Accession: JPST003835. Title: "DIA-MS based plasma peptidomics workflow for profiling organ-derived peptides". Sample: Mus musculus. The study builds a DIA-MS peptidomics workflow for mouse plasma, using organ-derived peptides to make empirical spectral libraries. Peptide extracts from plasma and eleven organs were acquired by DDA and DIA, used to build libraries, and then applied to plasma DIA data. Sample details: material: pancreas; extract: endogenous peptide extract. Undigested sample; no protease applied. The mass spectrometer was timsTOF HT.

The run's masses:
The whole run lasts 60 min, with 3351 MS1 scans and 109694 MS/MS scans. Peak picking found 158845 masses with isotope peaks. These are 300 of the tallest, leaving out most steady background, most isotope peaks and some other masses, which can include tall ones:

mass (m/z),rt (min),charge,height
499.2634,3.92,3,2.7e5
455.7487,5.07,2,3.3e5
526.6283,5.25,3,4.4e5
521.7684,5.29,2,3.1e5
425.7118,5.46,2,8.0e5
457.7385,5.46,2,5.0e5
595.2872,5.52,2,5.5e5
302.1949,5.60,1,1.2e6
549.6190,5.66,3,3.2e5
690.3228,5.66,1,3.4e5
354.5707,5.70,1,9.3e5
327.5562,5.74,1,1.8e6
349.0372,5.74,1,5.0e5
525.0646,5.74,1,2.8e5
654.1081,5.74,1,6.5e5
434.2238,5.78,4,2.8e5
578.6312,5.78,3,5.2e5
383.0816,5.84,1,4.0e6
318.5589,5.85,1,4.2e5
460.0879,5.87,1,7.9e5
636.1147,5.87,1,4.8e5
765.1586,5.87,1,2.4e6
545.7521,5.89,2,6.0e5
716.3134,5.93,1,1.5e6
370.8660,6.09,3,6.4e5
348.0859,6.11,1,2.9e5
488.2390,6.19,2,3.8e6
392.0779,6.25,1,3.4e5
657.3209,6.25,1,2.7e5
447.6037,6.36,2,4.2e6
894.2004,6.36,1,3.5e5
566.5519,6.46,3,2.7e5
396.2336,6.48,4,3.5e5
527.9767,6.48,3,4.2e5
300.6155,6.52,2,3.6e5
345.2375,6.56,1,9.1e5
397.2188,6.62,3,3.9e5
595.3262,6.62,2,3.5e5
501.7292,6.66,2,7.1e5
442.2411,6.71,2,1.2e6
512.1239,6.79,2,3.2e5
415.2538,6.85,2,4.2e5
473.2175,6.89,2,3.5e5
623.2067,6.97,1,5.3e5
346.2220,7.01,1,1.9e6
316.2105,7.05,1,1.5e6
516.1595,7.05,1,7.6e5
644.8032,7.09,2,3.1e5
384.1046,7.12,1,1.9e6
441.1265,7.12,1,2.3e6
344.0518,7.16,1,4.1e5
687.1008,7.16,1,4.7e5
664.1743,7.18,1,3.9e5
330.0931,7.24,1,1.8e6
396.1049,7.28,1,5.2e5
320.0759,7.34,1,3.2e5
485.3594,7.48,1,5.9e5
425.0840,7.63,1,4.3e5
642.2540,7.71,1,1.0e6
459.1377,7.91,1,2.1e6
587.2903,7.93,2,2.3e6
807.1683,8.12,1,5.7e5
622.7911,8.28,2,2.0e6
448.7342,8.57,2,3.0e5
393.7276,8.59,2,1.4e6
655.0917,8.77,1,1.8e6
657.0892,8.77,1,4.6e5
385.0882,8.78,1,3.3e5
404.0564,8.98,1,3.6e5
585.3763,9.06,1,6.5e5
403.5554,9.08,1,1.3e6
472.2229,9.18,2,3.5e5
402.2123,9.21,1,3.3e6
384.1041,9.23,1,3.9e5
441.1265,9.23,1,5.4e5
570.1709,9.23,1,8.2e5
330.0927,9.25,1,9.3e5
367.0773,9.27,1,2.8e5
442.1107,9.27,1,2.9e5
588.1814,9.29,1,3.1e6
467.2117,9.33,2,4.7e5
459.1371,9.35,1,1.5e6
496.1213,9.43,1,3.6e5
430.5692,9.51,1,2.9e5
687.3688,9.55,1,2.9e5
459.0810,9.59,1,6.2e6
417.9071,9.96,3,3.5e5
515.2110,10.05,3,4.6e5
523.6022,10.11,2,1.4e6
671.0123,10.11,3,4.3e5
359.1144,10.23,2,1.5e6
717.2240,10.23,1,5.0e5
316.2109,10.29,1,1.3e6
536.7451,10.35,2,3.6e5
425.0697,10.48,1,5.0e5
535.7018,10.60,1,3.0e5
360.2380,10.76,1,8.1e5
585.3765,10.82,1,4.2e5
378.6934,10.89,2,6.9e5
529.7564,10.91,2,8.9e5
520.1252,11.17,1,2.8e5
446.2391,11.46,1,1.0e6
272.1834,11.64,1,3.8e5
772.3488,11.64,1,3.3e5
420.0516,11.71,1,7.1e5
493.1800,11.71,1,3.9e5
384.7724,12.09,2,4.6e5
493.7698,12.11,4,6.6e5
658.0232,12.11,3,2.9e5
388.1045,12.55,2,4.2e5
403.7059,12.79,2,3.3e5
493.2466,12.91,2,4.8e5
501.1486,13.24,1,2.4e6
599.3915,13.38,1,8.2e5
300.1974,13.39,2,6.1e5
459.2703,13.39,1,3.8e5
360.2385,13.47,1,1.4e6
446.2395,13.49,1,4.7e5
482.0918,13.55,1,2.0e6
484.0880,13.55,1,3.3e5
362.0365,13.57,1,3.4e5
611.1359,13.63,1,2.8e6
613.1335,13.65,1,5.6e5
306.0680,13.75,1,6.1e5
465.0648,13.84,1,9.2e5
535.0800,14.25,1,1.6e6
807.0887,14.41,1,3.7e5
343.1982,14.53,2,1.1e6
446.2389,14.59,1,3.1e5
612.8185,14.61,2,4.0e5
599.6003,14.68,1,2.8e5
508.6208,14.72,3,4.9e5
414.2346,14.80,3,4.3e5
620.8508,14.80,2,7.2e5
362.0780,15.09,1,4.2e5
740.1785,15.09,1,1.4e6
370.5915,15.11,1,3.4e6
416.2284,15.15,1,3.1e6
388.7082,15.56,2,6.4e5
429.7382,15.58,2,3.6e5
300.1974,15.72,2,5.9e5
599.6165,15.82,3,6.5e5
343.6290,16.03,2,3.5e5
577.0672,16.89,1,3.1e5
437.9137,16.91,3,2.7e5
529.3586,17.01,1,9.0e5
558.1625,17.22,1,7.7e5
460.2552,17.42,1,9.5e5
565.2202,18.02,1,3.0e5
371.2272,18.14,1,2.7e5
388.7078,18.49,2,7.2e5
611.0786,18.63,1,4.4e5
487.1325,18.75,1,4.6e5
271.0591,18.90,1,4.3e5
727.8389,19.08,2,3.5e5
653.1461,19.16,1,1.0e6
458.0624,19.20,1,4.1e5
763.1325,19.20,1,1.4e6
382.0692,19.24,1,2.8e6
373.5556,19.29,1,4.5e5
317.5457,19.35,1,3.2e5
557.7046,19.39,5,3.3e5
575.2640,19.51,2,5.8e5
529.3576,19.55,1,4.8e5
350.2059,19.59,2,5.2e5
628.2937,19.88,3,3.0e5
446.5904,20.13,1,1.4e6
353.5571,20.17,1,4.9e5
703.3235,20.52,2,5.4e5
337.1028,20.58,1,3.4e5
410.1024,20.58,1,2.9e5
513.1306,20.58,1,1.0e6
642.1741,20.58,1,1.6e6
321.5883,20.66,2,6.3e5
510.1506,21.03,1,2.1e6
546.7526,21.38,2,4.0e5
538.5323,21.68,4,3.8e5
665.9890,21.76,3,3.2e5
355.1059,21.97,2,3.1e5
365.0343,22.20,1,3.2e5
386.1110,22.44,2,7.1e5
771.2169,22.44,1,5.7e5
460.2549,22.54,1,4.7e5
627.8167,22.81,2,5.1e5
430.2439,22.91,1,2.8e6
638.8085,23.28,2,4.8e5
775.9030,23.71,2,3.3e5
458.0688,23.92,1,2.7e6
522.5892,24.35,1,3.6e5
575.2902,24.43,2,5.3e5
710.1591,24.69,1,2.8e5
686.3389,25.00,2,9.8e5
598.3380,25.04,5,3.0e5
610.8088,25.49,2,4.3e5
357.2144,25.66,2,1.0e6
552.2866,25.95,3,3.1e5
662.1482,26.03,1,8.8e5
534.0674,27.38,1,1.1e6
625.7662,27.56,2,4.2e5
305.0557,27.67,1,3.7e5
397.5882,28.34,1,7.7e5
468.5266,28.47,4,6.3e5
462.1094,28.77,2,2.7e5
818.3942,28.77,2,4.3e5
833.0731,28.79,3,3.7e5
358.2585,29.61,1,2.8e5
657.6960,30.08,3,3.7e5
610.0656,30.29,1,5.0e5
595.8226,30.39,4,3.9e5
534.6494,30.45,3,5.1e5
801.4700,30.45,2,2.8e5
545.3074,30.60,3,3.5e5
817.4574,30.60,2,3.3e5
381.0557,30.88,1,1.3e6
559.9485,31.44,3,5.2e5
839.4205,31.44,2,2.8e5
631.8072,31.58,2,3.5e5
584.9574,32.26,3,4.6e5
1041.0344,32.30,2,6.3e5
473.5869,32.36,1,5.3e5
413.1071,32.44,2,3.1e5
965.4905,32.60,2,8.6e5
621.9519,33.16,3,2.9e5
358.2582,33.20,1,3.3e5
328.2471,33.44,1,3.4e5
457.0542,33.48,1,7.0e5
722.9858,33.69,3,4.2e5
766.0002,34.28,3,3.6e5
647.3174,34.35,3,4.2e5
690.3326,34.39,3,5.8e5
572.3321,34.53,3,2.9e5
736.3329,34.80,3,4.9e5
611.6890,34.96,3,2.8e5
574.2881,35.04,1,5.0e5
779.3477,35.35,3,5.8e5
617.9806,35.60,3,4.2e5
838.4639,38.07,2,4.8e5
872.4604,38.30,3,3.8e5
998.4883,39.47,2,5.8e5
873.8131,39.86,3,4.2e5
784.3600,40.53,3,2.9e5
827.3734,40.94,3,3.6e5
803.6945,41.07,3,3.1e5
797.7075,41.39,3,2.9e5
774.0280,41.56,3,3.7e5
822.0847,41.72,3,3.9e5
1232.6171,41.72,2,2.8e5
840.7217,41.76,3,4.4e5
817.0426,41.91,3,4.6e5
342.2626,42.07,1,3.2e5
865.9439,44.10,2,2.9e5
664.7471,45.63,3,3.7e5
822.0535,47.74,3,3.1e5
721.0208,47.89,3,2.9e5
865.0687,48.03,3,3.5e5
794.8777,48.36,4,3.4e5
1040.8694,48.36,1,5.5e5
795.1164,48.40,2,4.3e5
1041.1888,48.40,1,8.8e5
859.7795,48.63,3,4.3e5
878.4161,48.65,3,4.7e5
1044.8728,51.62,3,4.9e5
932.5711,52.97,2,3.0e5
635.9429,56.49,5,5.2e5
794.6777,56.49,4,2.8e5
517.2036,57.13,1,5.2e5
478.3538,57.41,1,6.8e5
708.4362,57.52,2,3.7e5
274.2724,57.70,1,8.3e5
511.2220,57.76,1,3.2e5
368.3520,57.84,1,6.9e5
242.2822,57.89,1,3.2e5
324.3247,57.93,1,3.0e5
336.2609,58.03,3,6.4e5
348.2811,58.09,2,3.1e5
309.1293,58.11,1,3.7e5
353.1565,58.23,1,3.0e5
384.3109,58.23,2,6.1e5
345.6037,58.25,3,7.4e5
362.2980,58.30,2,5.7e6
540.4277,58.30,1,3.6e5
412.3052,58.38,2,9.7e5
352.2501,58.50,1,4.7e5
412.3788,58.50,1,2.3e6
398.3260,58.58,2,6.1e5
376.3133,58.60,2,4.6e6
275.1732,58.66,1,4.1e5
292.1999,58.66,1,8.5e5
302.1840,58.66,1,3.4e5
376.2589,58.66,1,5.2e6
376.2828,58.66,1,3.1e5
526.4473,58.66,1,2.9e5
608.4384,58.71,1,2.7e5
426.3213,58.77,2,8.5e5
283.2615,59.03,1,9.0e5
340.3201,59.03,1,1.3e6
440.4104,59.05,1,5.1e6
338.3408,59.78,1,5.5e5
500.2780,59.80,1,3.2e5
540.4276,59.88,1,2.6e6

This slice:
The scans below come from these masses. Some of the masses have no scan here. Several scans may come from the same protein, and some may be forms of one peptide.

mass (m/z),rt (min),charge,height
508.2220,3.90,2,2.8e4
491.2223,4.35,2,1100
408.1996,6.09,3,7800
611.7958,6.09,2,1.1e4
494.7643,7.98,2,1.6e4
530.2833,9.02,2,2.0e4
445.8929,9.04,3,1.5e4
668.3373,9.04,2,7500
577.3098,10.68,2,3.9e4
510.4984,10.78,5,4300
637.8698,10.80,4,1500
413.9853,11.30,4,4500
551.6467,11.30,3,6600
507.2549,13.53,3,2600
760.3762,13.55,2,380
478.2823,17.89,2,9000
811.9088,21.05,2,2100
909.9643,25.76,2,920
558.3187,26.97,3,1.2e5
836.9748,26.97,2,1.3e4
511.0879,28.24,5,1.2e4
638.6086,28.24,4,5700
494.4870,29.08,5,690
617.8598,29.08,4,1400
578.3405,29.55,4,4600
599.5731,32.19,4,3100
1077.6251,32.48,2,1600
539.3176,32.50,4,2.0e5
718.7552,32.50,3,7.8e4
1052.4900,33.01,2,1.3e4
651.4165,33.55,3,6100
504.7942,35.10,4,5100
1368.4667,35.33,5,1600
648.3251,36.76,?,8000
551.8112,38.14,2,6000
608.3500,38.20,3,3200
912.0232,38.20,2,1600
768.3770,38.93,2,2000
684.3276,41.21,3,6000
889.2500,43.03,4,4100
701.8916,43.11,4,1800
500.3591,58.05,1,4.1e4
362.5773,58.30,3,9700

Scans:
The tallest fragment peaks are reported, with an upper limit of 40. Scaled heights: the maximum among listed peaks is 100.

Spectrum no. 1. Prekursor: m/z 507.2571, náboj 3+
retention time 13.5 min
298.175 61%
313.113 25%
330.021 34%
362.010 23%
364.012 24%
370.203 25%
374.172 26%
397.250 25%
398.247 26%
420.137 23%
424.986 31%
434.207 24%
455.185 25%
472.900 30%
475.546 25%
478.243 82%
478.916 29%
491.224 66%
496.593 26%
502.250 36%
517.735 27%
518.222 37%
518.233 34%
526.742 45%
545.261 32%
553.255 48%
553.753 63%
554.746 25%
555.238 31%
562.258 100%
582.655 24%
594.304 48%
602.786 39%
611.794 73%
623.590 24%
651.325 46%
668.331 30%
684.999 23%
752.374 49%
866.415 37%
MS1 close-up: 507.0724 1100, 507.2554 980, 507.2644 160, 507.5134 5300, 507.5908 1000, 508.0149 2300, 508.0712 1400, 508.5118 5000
Annotation: y3 +TLH 370.203, y5 +SH 594.304, y6 +G 651.325, y7 +T 752.374, y8 +N 866.415, y9^2 +D 491.224, y10^2 +A 526.742, y11^2 +A 562.258, y12^2 +V 611.794, y13^2 +L 668.331, y14^3 +P 478.243, b3 +SPL 298.175, b4 +V 397.250, y10-H2O^2 517.735, y10-NH3^2 518.233, y11-H2O^2 553.255, y11-NH3^2 553.753, y12-H2O^2 602.786
Plausible peptides:
* SPLVAADNTGSHTLH (secure, 99%)

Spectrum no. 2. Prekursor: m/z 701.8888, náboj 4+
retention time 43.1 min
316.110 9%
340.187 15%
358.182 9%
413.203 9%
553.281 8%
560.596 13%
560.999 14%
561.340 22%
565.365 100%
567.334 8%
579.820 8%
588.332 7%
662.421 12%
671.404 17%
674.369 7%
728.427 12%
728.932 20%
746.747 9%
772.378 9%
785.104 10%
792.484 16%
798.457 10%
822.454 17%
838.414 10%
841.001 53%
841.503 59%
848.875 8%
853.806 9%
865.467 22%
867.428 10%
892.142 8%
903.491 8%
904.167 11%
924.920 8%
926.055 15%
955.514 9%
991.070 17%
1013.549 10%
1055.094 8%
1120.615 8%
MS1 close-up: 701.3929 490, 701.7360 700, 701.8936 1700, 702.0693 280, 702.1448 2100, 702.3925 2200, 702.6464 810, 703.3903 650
Annotation: y9^2 565.365, y11^2 +PD 671.404, y12^2 +N 728.427, y14^2 +PK 841.001, y14^3 560.999, y16^2 +GL 926.055, y18^2 +EE 1055.094, y19^3 +E 746.747, y21^3 +NL 822.454, y22^3 +E 865.467, b3 +PLE 340.187, b15^2 838.414, y12^2+i 728.932, y14^2+i 841.503
Plausible peptides:
* PLENLEEEGLPKNPDLRIAQLRFL (probable, 90%)

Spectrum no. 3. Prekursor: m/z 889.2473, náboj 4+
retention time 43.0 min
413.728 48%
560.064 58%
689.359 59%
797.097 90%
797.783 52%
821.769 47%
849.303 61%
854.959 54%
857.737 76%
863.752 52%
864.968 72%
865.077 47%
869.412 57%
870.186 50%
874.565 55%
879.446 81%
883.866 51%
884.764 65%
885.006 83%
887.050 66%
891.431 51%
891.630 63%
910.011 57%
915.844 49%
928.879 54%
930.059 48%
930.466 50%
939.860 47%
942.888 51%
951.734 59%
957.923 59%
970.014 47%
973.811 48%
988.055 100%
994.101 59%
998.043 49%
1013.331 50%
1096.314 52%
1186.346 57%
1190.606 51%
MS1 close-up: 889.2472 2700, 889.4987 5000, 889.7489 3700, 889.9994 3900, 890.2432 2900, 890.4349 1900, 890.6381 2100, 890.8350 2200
Annotation: no ion series assigned
Plausible peptides: unidentified

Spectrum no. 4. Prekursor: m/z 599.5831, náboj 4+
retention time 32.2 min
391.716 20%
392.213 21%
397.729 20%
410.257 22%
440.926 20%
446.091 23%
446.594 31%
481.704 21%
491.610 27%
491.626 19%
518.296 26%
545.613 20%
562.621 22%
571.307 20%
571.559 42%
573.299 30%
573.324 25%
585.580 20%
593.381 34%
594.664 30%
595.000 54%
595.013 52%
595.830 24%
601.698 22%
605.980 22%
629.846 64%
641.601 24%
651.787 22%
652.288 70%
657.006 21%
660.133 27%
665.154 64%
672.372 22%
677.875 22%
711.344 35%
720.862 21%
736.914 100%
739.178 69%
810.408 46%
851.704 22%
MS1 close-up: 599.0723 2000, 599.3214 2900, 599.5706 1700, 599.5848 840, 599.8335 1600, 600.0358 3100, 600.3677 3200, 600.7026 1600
Annotation: y9^2 573.299, y10^2 +L 629.846, y12^2 +TL 736.914, y12^3 491.610, b4 410.257, b7 +EGD 711.344, b8 +V 810.408, y11-NH3^2 677.875
Plausible peptides:
* GPVREGDVLTLLESEREARRL (probable, 90%)

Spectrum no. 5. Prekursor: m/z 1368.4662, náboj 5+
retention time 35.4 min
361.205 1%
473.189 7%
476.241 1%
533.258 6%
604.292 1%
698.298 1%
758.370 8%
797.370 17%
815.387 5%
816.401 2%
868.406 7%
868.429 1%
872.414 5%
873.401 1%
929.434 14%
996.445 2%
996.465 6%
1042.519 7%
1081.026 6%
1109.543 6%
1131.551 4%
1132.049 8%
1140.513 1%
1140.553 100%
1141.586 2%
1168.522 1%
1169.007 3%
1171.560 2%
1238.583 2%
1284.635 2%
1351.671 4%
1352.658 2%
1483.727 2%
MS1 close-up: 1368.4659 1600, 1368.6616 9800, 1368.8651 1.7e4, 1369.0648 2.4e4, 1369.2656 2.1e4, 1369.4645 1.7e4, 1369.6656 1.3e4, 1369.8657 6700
Annotation: no ion series assigned
Plausible peptides: unassigned

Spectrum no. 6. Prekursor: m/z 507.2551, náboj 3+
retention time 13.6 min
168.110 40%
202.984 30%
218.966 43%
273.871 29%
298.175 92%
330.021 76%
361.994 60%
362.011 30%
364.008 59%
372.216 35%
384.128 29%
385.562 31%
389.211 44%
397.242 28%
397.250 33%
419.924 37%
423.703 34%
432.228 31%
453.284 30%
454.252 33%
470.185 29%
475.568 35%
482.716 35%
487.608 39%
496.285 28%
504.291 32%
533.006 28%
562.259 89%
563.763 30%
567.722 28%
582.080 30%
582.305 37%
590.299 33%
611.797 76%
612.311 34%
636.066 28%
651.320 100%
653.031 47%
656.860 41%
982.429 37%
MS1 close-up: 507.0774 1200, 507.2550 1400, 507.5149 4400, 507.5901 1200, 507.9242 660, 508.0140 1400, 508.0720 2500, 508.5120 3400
The same precursor as scan 1 and at about the same time. The peaks in common include that scan's b3, b4, y6, y11^2 and y12^2.
Annotation: y6 651.320, y11^2 562.259, y12^2 +V 611.797, b3 +SPL 298.175, b4 +V 397.242
Plausible peptides:
* SPLVAADNTGSHTLH (uncertain, 60%)

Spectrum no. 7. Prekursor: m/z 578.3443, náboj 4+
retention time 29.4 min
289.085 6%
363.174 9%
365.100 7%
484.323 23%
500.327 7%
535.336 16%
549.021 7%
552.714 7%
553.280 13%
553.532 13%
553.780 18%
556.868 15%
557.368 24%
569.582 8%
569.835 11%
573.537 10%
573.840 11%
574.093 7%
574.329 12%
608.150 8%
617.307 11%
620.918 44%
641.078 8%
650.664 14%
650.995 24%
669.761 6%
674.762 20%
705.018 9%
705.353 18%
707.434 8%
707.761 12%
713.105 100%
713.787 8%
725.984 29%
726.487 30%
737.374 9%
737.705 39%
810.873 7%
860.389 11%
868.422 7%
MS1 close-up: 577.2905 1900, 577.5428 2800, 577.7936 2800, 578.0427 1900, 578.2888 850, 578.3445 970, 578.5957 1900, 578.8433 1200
Annotation: y9^2 500.327, y10^2 +L 556.868, y11^2 +K 620.918, y13^2 +PI 725.984, y13^3 484.323, y17^3 641.078, y18^3 +T 674.762, y19^3 +D 713.105, b2 +[Acetyl]-MD 289.085, b7 860.389, prec-H2O^4 573.840, prec-NH3^4 574.093, y13^2+i 726.487
Plausible peptides:
* [Acetyl]-MDTSRVQPIKLARVTKVLGR (probable, 90%)

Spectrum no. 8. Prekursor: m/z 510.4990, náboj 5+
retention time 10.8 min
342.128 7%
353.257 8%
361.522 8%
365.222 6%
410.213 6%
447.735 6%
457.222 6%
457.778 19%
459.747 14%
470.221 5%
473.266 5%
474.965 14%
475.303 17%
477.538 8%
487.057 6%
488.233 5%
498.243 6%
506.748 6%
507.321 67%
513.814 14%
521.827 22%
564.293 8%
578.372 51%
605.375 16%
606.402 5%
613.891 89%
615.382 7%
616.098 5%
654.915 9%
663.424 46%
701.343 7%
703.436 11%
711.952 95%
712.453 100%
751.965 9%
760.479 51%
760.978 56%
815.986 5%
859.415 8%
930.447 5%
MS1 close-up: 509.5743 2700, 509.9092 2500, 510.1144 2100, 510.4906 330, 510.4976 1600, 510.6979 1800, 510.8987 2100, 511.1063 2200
Annotation: y8^2 457.778, y9^2 +K 521.827, y10^2 +L 578.372, y11^2 +A 613.891, y12^2 +V 663.424, y13^2 +P 711.952, y13^3 474.965, y14^2 +P 760.479, y14^3 507.321, y11-NH3^2 605.375, y12-NH3^2 654.915, y13-NH3^2 703.436, y14-NH3^2 751.965, y15-NH3^2 815.986, b9-NH3^2 506.748, internal PPVA 365.222, internal PPVALK 606.402, y13^3+i 475.303, y13^2+i 712.453, y14^2+i 760.978
Plausible peptides:
* VADKKEETQPPVALKKEGIRRVG (probable, 90%)

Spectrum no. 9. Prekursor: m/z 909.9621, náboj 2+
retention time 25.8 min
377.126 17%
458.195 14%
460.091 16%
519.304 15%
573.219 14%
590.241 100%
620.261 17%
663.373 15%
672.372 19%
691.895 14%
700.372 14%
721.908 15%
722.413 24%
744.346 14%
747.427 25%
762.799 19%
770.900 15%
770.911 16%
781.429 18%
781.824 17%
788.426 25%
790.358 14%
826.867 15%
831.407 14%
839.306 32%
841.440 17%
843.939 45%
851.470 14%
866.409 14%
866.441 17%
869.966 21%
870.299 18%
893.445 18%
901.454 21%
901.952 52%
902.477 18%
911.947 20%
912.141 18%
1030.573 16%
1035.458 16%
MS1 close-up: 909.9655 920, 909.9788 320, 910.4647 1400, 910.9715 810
Annotation: y3 +DEN 377.126, y5 +NV 590.241, y7 +TV 790.358, b7 788.426, b12^2 672.372, b13^2 +V 721.908, b15^2 +DE 843.939, y4-H2O 458.195, y5-NH3 573.219, b12-H2O^2 663.373, b14-NH3^2 770.900, prec-NH3^2 901.454, b13^2+i 722.413
Plausible peptides:
* PVTTFKNLQTVNVDEN (probable, 90%)

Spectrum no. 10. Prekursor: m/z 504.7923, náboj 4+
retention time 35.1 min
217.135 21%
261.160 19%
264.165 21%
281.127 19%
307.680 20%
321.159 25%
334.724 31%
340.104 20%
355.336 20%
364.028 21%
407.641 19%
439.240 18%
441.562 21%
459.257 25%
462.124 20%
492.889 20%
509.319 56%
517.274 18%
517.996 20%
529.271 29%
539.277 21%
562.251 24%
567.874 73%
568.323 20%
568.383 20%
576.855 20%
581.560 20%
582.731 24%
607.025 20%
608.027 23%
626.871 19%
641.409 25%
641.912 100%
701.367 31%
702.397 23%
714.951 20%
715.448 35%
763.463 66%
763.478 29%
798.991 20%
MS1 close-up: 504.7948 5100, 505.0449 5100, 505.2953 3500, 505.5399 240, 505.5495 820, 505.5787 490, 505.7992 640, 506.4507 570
Annotation: no ion series assigned
Plausible peptides: none found

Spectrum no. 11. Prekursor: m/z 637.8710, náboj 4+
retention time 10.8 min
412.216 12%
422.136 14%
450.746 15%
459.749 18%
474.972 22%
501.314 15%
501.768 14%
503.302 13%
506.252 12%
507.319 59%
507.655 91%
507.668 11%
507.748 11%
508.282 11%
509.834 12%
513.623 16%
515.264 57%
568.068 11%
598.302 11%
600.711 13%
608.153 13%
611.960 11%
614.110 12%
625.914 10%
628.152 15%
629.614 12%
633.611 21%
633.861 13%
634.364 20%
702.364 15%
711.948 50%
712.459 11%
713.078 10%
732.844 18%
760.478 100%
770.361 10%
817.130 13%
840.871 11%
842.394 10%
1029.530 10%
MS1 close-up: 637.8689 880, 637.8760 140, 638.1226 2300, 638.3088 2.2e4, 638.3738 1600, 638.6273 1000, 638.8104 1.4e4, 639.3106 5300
Same neutral mass as scan 8, in a different charge state and at about the same time. Shared peaks include that scan's y13^2, y13^3, y14^2 and y14^3.
Annotation: y13^2 711.948, y13^3 474.972, y14^2 +P 760.478, y14^3 507.319, y22^3 817.130, b9 1029.530, b9^2 515.264, b9-H2O^2 506.252, prec-NH3^4 633.611, y14^3+i 507.655, prec-NH3^4+i 633.861
Plausible peptides:
* VADKKEETQPPVALKKEGIRRVG (uncertain, 60%)

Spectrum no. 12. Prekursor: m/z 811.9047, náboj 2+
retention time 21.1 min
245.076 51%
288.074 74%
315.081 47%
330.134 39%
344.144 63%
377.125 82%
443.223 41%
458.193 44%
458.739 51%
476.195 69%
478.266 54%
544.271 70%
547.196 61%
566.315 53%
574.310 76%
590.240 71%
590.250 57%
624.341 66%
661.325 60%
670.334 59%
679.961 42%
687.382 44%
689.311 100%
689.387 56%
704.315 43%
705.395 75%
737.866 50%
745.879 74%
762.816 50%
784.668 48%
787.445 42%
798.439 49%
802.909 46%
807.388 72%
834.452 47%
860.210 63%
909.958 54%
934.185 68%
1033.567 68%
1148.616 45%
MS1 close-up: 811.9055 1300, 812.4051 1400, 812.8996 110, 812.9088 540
Relative to scan 9, the neutral mass is about 196.11 Da lighter. Recurring here: that scan's y5. Shifted by that mass, divided by the ion's charge: that scan's b12^2 to 574.310 (b10^2 here), b15^2 to 745.879 (b13^2 here).
Annotation: y4 476.195, y5 +N 590.240, y6 +V 689.311, b4 478.266, b6 +NL 705.395, b9 +QTV 1033.567, b10^2 +N 574.310, b13^2 +VDE 745.879, y2-NH3 245.076, y4-H2O 458.193, b6-H2O 687.382, internal VDE 344.144, internal QTVN 443.223
Plausible peptides:
* TTFKNLQTVNVDEN (secure, 99%)

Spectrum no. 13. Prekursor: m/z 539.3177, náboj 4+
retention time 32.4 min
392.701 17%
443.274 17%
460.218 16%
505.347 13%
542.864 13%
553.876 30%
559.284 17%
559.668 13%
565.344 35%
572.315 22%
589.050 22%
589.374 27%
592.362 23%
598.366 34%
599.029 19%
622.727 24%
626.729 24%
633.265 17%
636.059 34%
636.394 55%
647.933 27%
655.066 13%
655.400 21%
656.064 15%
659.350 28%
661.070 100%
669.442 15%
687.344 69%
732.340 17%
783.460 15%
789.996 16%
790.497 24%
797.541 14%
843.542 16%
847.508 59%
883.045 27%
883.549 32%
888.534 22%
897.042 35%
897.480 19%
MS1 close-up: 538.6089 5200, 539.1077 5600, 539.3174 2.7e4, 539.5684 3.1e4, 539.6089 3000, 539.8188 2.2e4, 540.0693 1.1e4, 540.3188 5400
Compared with scan 7, this peptide measures about 156.11 Da lighter. Shifted by that mass, divided by the ion's charge: scan 7's y11^2 to 542.864 (y10^2 here), y13^2 to 647.933 (y12^2 here), y17^3 to 589.050 (y16^3 here), y18^3 to 622.727 (y17^3 here), y19^3 to 661.070 (y18^3 here).
Annotation: y8 843.542, y10^2 +KL 542.864, y12^2 +PI 647.933, y16^3 589.050, y17^3 +T 622.727, y18^3 +D 661.070, b5 633.265, b6 +V 732.340, internal DTSR 460.218
Plausible peptides:
* [Acetyl]-MDTSRVQPIKLARVTKVLG (probable, 90%)

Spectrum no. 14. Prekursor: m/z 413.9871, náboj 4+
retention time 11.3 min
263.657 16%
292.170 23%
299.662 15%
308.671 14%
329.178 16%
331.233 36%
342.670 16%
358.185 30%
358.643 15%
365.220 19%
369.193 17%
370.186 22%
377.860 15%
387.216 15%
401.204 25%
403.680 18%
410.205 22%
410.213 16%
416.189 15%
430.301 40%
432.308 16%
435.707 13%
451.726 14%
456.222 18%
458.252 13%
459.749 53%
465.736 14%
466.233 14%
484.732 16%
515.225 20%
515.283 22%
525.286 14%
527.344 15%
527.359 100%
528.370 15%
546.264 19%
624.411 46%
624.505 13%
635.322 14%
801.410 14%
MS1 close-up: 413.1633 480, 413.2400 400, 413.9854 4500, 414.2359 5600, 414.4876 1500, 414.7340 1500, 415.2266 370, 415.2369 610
Annotation: y3 +ALK 331.233, y4 +V 430.301, y5 +P 527.359, y6 +P 624.411, internal PPVA 365.220, internal KKEE 515.283
Plausible peptides:
* VADKKEETQPPVALK (probable, 90%)

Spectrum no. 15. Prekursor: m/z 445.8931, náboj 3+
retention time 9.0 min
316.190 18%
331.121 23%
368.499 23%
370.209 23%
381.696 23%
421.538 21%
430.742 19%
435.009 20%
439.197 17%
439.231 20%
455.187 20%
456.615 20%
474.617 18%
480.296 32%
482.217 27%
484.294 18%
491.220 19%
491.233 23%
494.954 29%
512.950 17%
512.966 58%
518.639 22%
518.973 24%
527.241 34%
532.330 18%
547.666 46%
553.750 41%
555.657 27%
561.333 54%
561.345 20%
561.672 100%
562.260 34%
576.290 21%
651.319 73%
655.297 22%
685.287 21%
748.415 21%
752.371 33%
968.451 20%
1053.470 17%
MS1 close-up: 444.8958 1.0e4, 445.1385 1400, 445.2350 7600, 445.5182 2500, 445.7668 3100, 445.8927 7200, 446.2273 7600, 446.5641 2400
Relative to scan 1, the neutral mass is about 184.09 Da lighter. Shared peaks include scan 1's y3, y6, y7, y9^2 and y11^2.
Annotation: y3 +TLH 370.209, y6 +GSH 651.319, y7 +T 752.371, y9^2 +DN 491.220, y11^2 +AA 562.260, y5-H2O 576.290, y9-H2O^2 482.217, y11-NH3^2 553.750, internal SHTL 439.231
Plausible peptides:
* LVAADNTGSHTLH (probable, 90%)

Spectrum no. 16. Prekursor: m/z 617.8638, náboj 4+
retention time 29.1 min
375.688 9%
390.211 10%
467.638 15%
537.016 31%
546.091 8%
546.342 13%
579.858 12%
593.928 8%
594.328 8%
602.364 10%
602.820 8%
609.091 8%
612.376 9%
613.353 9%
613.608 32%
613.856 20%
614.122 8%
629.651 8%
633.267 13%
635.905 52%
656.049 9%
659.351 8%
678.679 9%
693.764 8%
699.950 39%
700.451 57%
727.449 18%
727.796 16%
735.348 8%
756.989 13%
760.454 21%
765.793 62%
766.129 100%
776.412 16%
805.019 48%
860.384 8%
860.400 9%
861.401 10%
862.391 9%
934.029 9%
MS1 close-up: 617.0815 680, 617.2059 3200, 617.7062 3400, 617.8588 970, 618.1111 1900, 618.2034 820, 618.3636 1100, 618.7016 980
Against scan 7, this peptide measures about 158.08 Da heavier. The peaks in common include that scan's b7. Moved by the same mass, divided by the ion's charge: that scan's y10^2 to 635.905 (y12^2 here), y11^2 to 699.950 (y13^2 here), y13^2 to 805.019 (y15^2 here), y13^3 to 537.016 (y15^3 here), y17^3 to 693.764 (y19^3 here).
Annotation: y4 390.211, y6 +VL 602.364, y12^2 635.905, y13^2 +K 699.950, y15^2 +PI 805.019, y15^3 537.016, y19^3 693.764, y20^3 +T 727.449, y21^3 +D 765.793, b5 633.267, b7 +VQ 860.400, b16^2 934.029, b17^3 +V 656.049, prec-H2O^4 613.353, prec-NH3^4 613.608, prec-NH3^4+i 613.856, y13^2+i 700.451, y21^3+i 766.129, b7+i 861.401
Plausible peptides:
* [Acetyl]-MDTSRVQPIKLARVTKVLGRTG (probable, 90%)

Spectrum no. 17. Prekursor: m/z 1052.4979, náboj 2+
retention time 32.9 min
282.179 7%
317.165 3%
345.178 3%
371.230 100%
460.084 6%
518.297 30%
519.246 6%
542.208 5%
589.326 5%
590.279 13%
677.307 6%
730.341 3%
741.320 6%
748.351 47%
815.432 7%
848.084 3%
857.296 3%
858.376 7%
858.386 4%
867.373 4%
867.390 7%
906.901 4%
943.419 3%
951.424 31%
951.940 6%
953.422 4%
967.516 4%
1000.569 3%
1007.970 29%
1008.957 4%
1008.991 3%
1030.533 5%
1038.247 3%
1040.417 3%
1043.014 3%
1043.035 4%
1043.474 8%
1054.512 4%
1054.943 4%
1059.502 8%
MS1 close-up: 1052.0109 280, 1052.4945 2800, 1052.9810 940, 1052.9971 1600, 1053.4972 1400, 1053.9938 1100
Annotation: y4 371.230, y5 +F 518.297, y6 +A 589.326, y8 +PE 815.432, b3 +TDK 345.178, b5 +SS 519.246, b6 +A 590.279, b7 +S 677.307, b8 +A 748.351, b11 +PDV 1059.502, b17^2 867.373, b19^2 +PA 951.424, b20^2 +L 1007.970, b8-H2O 730.341, b17-H2O^2 858.376, b18-H2O^2 906.901, prec-H2O^2 1043.474, internal PDVDD 542.208
Plausible peptides:
* TDKSSASAPDVDDPEAFPALA (secure, 99%)

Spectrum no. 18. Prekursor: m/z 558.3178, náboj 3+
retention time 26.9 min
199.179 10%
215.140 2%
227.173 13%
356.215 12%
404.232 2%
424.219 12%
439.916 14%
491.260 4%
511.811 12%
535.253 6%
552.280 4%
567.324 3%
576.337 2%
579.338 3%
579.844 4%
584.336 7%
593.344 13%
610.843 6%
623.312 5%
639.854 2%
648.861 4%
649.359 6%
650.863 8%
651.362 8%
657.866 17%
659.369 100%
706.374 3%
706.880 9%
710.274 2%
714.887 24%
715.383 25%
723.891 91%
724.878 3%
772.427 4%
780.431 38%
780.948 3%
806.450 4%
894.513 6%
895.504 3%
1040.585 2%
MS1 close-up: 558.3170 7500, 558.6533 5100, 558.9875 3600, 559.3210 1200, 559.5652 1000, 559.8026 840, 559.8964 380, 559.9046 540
Annotation: y3 +KYN 424.219, y4 +Q 552.280, y5 +A 623.312, y9^2 567.324, y10^2 +S 610.843, y11^2 +P 659.369, y11^3 439.916, y12^2 +E 723.891, y13^2 +I 780.431, b2 +II 227.173, b3 +E 356.215, y4-NH3 535.253, y11-NH3^2 650.863, y12-H2O^2 714.887, y12-NH3^2 715.383, a2 199.179, internal AQKY 491.260, y11-NH3^2+i 651.362
Plausible peptides:
* IIEPSLRQLAQKYN (secure, 99%)

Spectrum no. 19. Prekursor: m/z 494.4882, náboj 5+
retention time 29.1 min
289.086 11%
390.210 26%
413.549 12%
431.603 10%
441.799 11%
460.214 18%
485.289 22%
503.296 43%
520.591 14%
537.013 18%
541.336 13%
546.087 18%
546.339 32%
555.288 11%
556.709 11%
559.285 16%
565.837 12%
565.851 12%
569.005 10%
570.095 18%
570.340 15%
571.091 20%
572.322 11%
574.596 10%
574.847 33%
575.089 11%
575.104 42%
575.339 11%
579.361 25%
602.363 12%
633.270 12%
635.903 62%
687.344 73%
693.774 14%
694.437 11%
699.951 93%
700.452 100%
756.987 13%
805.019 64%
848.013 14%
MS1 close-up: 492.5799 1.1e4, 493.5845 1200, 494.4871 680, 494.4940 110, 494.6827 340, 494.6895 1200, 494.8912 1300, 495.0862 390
The same neutral mass as scan 16, at another charge and at about the same time. The peaks in common include that scan's b5, y4, y6, y12^2, y13^2, y15^2, y15^3 and y19^3.
Annotation: y4 390.210, y5 +L 503.296, y6 +V 602.363, y11^2 579.361, y12^2 +L 635.903, y13^2 +K 699.951, y15^2 +PI 805.019, y15^3 537.013, y19^3 693.774, b2 +[Acetyl]-MD 289.086, b5 +TSR 633.270, y5-H2O 485.289, internal DTSR 460.214, y13^2+i 700.452
Plausible peptides:
* [Acetyl]-MDTSRVQPIKLARVTKVLGRTG (probable, 90%)

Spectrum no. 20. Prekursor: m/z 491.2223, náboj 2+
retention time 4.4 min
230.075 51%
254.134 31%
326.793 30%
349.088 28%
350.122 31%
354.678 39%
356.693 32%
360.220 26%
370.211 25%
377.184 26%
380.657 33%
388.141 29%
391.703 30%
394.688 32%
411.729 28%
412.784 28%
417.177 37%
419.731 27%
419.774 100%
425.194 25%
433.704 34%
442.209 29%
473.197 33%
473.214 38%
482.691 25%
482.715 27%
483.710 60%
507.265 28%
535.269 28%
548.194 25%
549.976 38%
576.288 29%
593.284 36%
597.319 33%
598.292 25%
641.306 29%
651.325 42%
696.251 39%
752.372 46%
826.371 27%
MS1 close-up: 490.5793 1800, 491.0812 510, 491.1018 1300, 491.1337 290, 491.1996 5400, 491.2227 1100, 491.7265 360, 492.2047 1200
Relative to scan 15, the neutral mass is about 354.23 Da lighter. Shared peaks include that scan's y3, y6 and y7.
Annotation: y3 +TLH 370.211, y4 +H 507.265, y4^2 254.134, y6 +GS 651.325, y7 +T 752.372, y8^2 +N 433.704, b2 +DN 230.075, b4 +TG 388.141, b8 826.371, y5-H2O 576.288, y8-NH3^2 425.194, b7-NH3 696.251, prec-NH3^2 482.715
Plausible peptides:
* DNTGSHTLH (secure, 99%)

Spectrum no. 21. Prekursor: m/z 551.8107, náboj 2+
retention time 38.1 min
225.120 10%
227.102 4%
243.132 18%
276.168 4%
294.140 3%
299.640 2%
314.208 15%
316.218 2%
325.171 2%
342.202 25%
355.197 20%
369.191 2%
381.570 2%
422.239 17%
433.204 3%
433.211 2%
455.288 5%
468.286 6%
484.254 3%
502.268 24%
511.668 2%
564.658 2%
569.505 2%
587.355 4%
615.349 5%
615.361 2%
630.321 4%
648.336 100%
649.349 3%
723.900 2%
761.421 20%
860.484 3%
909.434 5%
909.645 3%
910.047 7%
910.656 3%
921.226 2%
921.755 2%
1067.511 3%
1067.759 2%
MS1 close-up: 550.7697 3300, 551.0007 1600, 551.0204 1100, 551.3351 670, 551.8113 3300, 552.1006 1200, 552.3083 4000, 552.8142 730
Annotation: y6 648.336, y7 +L 761.421, y8 +V 860.484, b2 +LE 243.132, b3 +V 342.202, b4 +L 455.288, b7^2 +MEK 422.239, y6-H2O 630.321, b2-H2O 225.120, a3 314.208, internal LMEK 502.268
Plausible peptides:
* LEVLMEKAVA (favoured, 80%)

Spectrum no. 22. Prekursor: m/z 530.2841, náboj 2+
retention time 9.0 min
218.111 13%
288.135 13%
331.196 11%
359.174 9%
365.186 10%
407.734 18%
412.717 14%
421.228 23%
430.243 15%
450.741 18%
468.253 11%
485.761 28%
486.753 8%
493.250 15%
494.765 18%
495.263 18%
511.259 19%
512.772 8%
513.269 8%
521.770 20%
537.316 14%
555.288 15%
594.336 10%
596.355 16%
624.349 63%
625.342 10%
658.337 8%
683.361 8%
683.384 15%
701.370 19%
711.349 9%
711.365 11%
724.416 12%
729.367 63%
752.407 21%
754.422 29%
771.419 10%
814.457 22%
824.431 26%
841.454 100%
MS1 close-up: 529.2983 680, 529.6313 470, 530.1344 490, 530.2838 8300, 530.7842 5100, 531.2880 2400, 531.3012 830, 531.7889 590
Annotation: y2 +QA 218.111, y3 +I 331.196, y4 +H 468.253, y5 +S 555.288, y6 +K 683.384, y7 +A 754.422, y8 +S 841.454, y8^2 421.228, y9^2 +F 494.765, b7 729.367, b7^2 365.186, b9^2 +IQ 485.761, b3-H2O 288.135, b4-H2O 359.174, b7-H2O 711.365, b8-H2O 824.431, b8-H2O^2 412.717, a7 701.370, prec-NH3^2 521.770, y9^2+i 495.263
Plausible peptides:
* AFSAKSHIQA (secure, 99%)

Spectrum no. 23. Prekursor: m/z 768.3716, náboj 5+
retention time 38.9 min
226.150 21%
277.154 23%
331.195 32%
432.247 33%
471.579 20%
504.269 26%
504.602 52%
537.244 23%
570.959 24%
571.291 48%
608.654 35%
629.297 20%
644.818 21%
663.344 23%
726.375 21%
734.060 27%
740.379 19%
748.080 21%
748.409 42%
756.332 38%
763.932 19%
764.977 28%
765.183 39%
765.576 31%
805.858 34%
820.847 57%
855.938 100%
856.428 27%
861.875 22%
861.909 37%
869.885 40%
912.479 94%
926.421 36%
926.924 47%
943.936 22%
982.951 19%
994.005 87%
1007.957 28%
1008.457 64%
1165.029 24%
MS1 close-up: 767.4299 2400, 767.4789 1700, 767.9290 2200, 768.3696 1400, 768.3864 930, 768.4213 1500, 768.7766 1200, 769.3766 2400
Annotation: no ion series assigned
Plausible peptides: unassigned

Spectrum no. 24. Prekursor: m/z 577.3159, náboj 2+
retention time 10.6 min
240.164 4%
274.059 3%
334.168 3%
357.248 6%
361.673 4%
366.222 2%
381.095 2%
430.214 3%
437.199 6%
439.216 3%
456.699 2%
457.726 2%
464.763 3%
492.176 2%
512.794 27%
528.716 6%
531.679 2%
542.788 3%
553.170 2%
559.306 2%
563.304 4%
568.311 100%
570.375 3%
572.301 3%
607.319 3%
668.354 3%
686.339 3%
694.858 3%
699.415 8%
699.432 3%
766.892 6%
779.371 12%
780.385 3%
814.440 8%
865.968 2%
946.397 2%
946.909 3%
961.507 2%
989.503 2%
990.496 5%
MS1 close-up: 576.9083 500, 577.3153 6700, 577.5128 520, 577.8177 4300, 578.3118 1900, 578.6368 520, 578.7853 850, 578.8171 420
Annotation: y3 +PIK 357.248, y5 +RG 570.375, y6 +E 699.415, y7 +D 814.440, y9^2 +PI 512.794, b4-H2O 437.199, b6-H2O^2 361.673, b7-H2O 779.371, b9-H2O 989.503, b9-NH3 990.496, prec-H2O^2 568.311
Plausible peptides:
* EPIDERGPIK (secure, 99%)

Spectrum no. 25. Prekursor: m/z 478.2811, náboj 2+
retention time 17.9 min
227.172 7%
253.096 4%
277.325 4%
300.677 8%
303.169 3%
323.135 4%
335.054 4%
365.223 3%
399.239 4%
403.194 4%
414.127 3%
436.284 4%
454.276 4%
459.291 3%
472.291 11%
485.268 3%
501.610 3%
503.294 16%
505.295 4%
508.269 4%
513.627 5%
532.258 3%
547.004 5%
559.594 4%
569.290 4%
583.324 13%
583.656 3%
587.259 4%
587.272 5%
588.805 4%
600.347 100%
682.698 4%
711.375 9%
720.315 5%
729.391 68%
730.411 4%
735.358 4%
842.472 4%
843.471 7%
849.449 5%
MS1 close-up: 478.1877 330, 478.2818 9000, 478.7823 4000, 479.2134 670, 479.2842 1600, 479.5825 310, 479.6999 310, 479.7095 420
Annotation: y4 503.294, y5 +P 600.347, y5^2 300.677, y6 +E 729.391, y7 +I 842.472, b2 +II 227.172, y3-NH3 399.239, y5-NH3 583.324, y6-H2O 711.375, internal PSLR 454.276
Plausible peptides:
* IIEPSLRQ (probable, 95%)

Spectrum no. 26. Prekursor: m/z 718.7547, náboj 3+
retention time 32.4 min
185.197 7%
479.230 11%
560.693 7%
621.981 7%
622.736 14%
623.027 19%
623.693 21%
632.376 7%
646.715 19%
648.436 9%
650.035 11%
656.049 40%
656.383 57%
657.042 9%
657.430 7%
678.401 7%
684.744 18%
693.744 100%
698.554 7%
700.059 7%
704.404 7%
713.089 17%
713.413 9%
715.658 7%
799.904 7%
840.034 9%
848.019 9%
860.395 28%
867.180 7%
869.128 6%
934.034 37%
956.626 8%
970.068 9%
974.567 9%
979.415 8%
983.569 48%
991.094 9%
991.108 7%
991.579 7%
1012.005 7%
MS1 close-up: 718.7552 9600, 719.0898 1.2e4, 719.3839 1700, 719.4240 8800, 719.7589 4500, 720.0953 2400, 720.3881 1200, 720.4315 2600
Annotation: y9 956.626, y18^2 991.094, b7 860.395, b8^2 +P 479.230, b16^2 934.034, b17^2 +V 983.569, b17-H2O^2 974.567
Plausible peptides:
* [Acetyl]-MDTSRVQPIKLARVTKVLG (probable, 90%)

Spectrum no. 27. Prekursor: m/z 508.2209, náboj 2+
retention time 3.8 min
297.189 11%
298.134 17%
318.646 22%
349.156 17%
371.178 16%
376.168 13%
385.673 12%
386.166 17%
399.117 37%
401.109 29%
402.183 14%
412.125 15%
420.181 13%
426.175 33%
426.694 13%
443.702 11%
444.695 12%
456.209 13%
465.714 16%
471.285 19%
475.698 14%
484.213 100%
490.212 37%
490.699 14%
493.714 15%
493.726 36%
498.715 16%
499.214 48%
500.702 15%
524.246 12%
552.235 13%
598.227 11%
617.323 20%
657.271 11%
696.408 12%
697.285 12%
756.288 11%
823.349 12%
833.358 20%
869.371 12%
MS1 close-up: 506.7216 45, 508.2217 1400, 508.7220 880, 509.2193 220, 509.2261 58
Annotation: no ion series assigned
Plausible peptides: no reliable match

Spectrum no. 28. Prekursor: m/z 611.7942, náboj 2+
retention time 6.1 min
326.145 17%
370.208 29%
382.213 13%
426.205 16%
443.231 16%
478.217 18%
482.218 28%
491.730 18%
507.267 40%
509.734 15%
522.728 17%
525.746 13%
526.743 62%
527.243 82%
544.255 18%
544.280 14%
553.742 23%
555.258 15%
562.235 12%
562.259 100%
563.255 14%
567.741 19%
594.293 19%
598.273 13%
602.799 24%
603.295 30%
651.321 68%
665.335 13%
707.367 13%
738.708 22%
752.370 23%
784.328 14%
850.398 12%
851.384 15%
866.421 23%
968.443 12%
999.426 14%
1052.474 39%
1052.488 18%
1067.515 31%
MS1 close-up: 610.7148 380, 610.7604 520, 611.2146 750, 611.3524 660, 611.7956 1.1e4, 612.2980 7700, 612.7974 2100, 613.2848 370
Compared with scan 15, this peptide measures about 113.08 Da lighter. The peaks in common include scan 15's y3, y6, y7 and y11^2.
Annotation: y3 +TLH 370.208, y4 +H 507.267, y5 +S 594.293, y6 +G 651.321, y7 +T 752.370, y8 +N 866.421, y10 +AD 1052.474, y10^2 526.743, y11^2 +A 562.259, b11 1067.515, y9-H2O^2 482.218, y11-NH3^2 553.742, b11-NH3^2 525.746, internal SHT 326.145, y10^2+i 527.243
Plausible peptides:
* VAADNTGSHTLH (secure, 99%)

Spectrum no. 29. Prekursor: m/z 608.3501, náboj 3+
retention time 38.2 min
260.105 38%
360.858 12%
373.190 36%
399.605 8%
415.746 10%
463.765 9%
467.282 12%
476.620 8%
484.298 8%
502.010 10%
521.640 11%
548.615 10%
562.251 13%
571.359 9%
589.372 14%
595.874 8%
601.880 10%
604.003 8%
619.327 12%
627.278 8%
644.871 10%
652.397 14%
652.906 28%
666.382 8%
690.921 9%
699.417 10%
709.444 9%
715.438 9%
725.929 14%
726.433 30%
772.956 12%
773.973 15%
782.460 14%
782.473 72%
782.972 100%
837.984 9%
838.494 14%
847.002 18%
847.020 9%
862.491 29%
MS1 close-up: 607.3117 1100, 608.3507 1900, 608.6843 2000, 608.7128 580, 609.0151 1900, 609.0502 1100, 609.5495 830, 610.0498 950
Annotation: y8 862.491, y12^2 652.397, y13^2 +F 725.929, y14^2 +I 782.473, b2 +MQ 260.105, b3 +I 373.190, b5 +FV 619.327, b15^2 838.494, y15-NH3^2 837.984, b12-NH3^2 666.382, b14-H2O^2 772.956, y14^2+i 782.972
Plausible peptides:
* MQIFVKTLTGKTITLE (probable, 90%)

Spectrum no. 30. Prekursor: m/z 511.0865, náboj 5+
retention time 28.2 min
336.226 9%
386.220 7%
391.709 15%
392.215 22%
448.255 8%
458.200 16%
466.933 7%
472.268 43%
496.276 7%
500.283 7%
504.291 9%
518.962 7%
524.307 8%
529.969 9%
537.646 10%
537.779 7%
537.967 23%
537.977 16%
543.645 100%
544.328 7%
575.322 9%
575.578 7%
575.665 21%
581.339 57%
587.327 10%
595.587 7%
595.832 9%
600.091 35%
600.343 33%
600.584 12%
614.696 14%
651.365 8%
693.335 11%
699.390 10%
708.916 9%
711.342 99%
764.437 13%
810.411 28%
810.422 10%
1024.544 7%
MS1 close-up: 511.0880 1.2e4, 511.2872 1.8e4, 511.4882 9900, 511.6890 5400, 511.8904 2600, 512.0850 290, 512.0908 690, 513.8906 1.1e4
Compared with scan 4, the neutral mass is about 156.09 Da heavier. The peaks in common include that scan's b7 and b8. Moved by the same mass, divided by the ion's charge: that scan's y12^3 to 543.645 (y13^3 here).
Annotation: y5^2 336.226, y11^3 472.268, y12^2 +L 764.437, y13^3 +T 543.645, y14^3 +L 581.339, b7 711.342, b8 +V 810.411, b10 +LT 1024.544, y11-NH3^2 699.390, b7-H2O 693.335, internal REGD 458.200
Plausible peptides:
* GPVREGDVLTLLESEREARRLR (probable, 90%)

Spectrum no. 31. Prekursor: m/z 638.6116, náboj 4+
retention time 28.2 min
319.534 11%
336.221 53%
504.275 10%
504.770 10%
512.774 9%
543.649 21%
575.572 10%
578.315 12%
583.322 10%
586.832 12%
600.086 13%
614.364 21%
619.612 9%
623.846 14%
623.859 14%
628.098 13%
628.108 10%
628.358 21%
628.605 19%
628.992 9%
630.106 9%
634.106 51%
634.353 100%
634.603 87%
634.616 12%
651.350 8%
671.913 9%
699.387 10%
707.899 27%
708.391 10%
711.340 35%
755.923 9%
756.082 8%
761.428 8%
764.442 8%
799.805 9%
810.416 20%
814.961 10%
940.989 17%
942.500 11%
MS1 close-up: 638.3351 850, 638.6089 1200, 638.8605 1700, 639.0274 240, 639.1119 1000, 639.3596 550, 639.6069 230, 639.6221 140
Same neutral mass as scan 30, at another charge and at about the same time. Shared peaks include that scan's b7, b8, y5^2, y12^2 and y13^3.
Annotation: y5^2 336.221, y7^3 +RE 319.534, y9^2 +SE 586.832, y10^2 +E 651.350, y11^2 +L 707.899, y12^2 +L 764.442, y13^2 +T 814.961, y13^3 543.649, y15^3 +VL 614.364, y20^4 600.086, b7 711.340, b8 +V 810.416, b10^2 +LT 512.774, b17^2 940.989, y11-NH3^2 699.387, y12-NH3^2 755.923, b6-H2O 578.315, prec-H2O^4 634.106, prec-NH3^4 634.353, prec-NH3^4+i 634.603
Plausible peptides:
* GPVREGDVLTLLESEREARRLR (probable, 90%)

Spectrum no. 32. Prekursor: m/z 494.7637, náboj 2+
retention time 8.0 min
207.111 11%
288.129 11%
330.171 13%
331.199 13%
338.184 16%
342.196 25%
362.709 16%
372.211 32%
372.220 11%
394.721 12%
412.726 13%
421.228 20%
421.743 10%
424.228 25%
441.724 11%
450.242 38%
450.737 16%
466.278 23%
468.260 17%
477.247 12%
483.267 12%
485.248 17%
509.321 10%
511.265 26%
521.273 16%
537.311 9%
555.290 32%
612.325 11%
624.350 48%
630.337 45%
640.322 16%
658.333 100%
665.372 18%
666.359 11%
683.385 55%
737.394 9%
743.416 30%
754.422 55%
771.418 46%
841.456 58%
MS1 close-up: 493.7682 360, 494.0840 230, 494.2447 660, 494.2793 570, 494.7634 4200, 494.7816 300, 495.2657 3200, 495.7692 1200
Relative to scan 22, this peptide measures about 71.04 Da lighter. Shared peaks include that scan's y3, y4, y5, y6, y7, y8 and y8^2. Moved by the same mass, divided by the ion's charge: scan 22's b7 to 658.333 (b6 here), b9^2 to 450.242 (b8^2 here).
Annotation: y3 +IQA 331.199, y4 +H 468.260, y5 +S 555.290, y6 +K 683.385, y6^2 342.196, y7 +A 754.422, y8 +S 841.456, y8^2 421.228, b5 521.273, b6 +H 658.333, b7 +I 771.418, b8^2 +Q 450.242, y6-H2O 665.372, y6-NH3 666.359, y7-NH3 737.394, b6-H2O 640.322, b8-NH3^2 441.724, a2 207.111, a6 630.337, internal SHI 338.184, internal AKSH 424.228, internal KSHI 466.278
Plausible peptides:
* FSAKSHIQA (secure, 99%)

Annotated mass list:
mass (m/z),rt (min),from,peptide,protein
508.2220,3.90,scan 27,unlabelled,-
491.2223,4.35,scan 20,DNTGSHTLH,Rell1
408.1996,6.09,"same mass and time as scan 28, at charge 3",VAADNTGSHTLH,Rell1
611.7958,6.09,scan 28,VAADNTGSHTLH,Rell1
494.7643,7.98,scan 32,FSAKSHIQA,Ssr4
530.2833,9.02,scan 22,AFSAKSHIQA,Ssr4
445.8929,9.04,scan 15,LVAADNTGSHTLH,Rell1
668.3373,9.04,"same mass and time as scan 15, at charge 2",LVAADNTGSHTLH,Rell1
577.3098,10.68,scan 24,EPIDERGPIK,Atp5f1b
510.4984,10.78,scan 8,VADKKEETQPPVALKKEGIRRVG,Serbp1
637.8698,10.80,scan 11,VADKKEETQPPVALKKEGIRRVG (uncertain),"Serbp1, if the peptide is right"
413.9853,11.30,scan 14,VADKKEETQPPVALK,Serbp1
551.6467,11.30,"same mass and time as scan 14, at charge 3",VADKKEETQPPVALK,Serbp1
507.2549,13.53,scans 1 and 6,SPLVAADNTGSHTLH,Rell1
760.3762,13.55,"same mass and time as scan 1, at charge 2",SPLVAADNTGSHTLH,Rell1
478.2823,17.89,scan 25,IIEPSLRQ,Uba52
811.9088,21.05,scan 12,TTFKNLQTVNVDEN,Rpl31
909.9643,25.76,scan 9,PVTTFKNLQTVNVDEN,Rpl31
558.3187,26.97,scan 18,IIEPSLRQLAQKYN,Uba52
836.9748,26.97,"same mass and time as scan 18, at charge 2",IIEPSLRQLAQKYN,Uba52
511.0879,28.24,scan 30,GPVREGDVLTLLESEREARRLR,Rps28
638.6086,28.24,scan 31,GPVREGDVLTLLESEREARRLR,Rps28
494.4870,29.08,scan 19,[Acetyl]-MDTSRVQPIKLARVTKVLGRTG,Rps28
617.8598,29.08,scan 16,[Acetyl]-MDTSRVQPIKLARVTKVLGRTG,Rps28
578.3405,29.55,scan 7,[Acetyl]-MDTSRVQPIKLARVTKVLGR,Rps28
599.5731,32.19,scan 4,GPVREGDVLTLLESEREARRL,Rps28
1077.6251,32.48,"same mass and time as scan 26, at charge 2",[Acetyl]-MDTSRVQPIKLARVTKVLG,Rps28
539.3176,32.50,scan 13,[Acetyl]-MDTSRVQPIKLARVTKVLG,Rps28
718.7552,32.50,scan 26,[Acetyl]-MDTSRVQPIKLARVTKVLG,Rps28
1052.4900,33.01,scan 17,TDKSSASAPDVDDPEAFPALA,Serbp1
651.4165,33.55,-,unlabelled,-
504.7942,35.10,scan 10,unlabelled,-
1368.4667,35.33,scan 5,unlabelled,-
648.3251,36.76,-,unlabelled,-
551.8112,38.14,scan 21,LEVLMEKAVA (uncertain),-
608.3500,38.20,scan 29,MQIFVKTLTGKTITLE,Uba52 (or a close relative)
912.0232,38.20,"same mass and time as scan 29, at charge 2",MQIFVKTLTGKTITLE,Uba52 (or a close relative)
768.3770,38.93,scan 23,unlabelled,-
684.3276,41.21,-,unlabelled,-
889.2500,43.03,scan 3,unlabelled,-
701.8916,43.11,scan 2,PLENLEEEGLPKNPDLRIAQLRFL,Psmd6
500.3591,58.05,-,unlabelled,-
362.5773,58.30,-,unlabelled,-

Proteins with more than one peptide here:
- Scans 1, 15, 20 and 28: 4 peptides of RELT-like protein 1 (Rell1, Q8K2J7). These scans cover residues 24-38 of its 272 residues. Scan 6 may belong here too.
- Scans 4, 7, 13, 16, 19, 26, 30 and 31: 5 peptides of Small ribosomal subunit protein eS28 (Rps28, P62858). These scans cover residues 1-22 and 48-69 of its 69 residues.
- Scans 8, 14 and 17: 3 peptides of SERPINE1 mRNA-binding protein 1 (Serbp1, Q9CY58). These scans cover residues 88-110 and 387-407 of its 407 residues. Scan 11 may belong here too.
- Scans 9 and 12: 2 peptides of Large ribosomal subunit protein eL31 (Rpl31, P62900). These scans cover residues 110-125 of its 125 residues.
- Scans 18, 25 and 29: 3 peptides of Ubiquitin-ribosomal protein eL40 fusion protein (Uba52, P62984). These scans cover residues 1-16 and 77-90 of its 128 residues. 1 of the peptides could also come from a close relative.
- Scans 22 and 32: 2 peptides of Translocon-associated protein subunit delta (Ssr4, Q62186). These scans cover residues 163-172 of its 172 residues.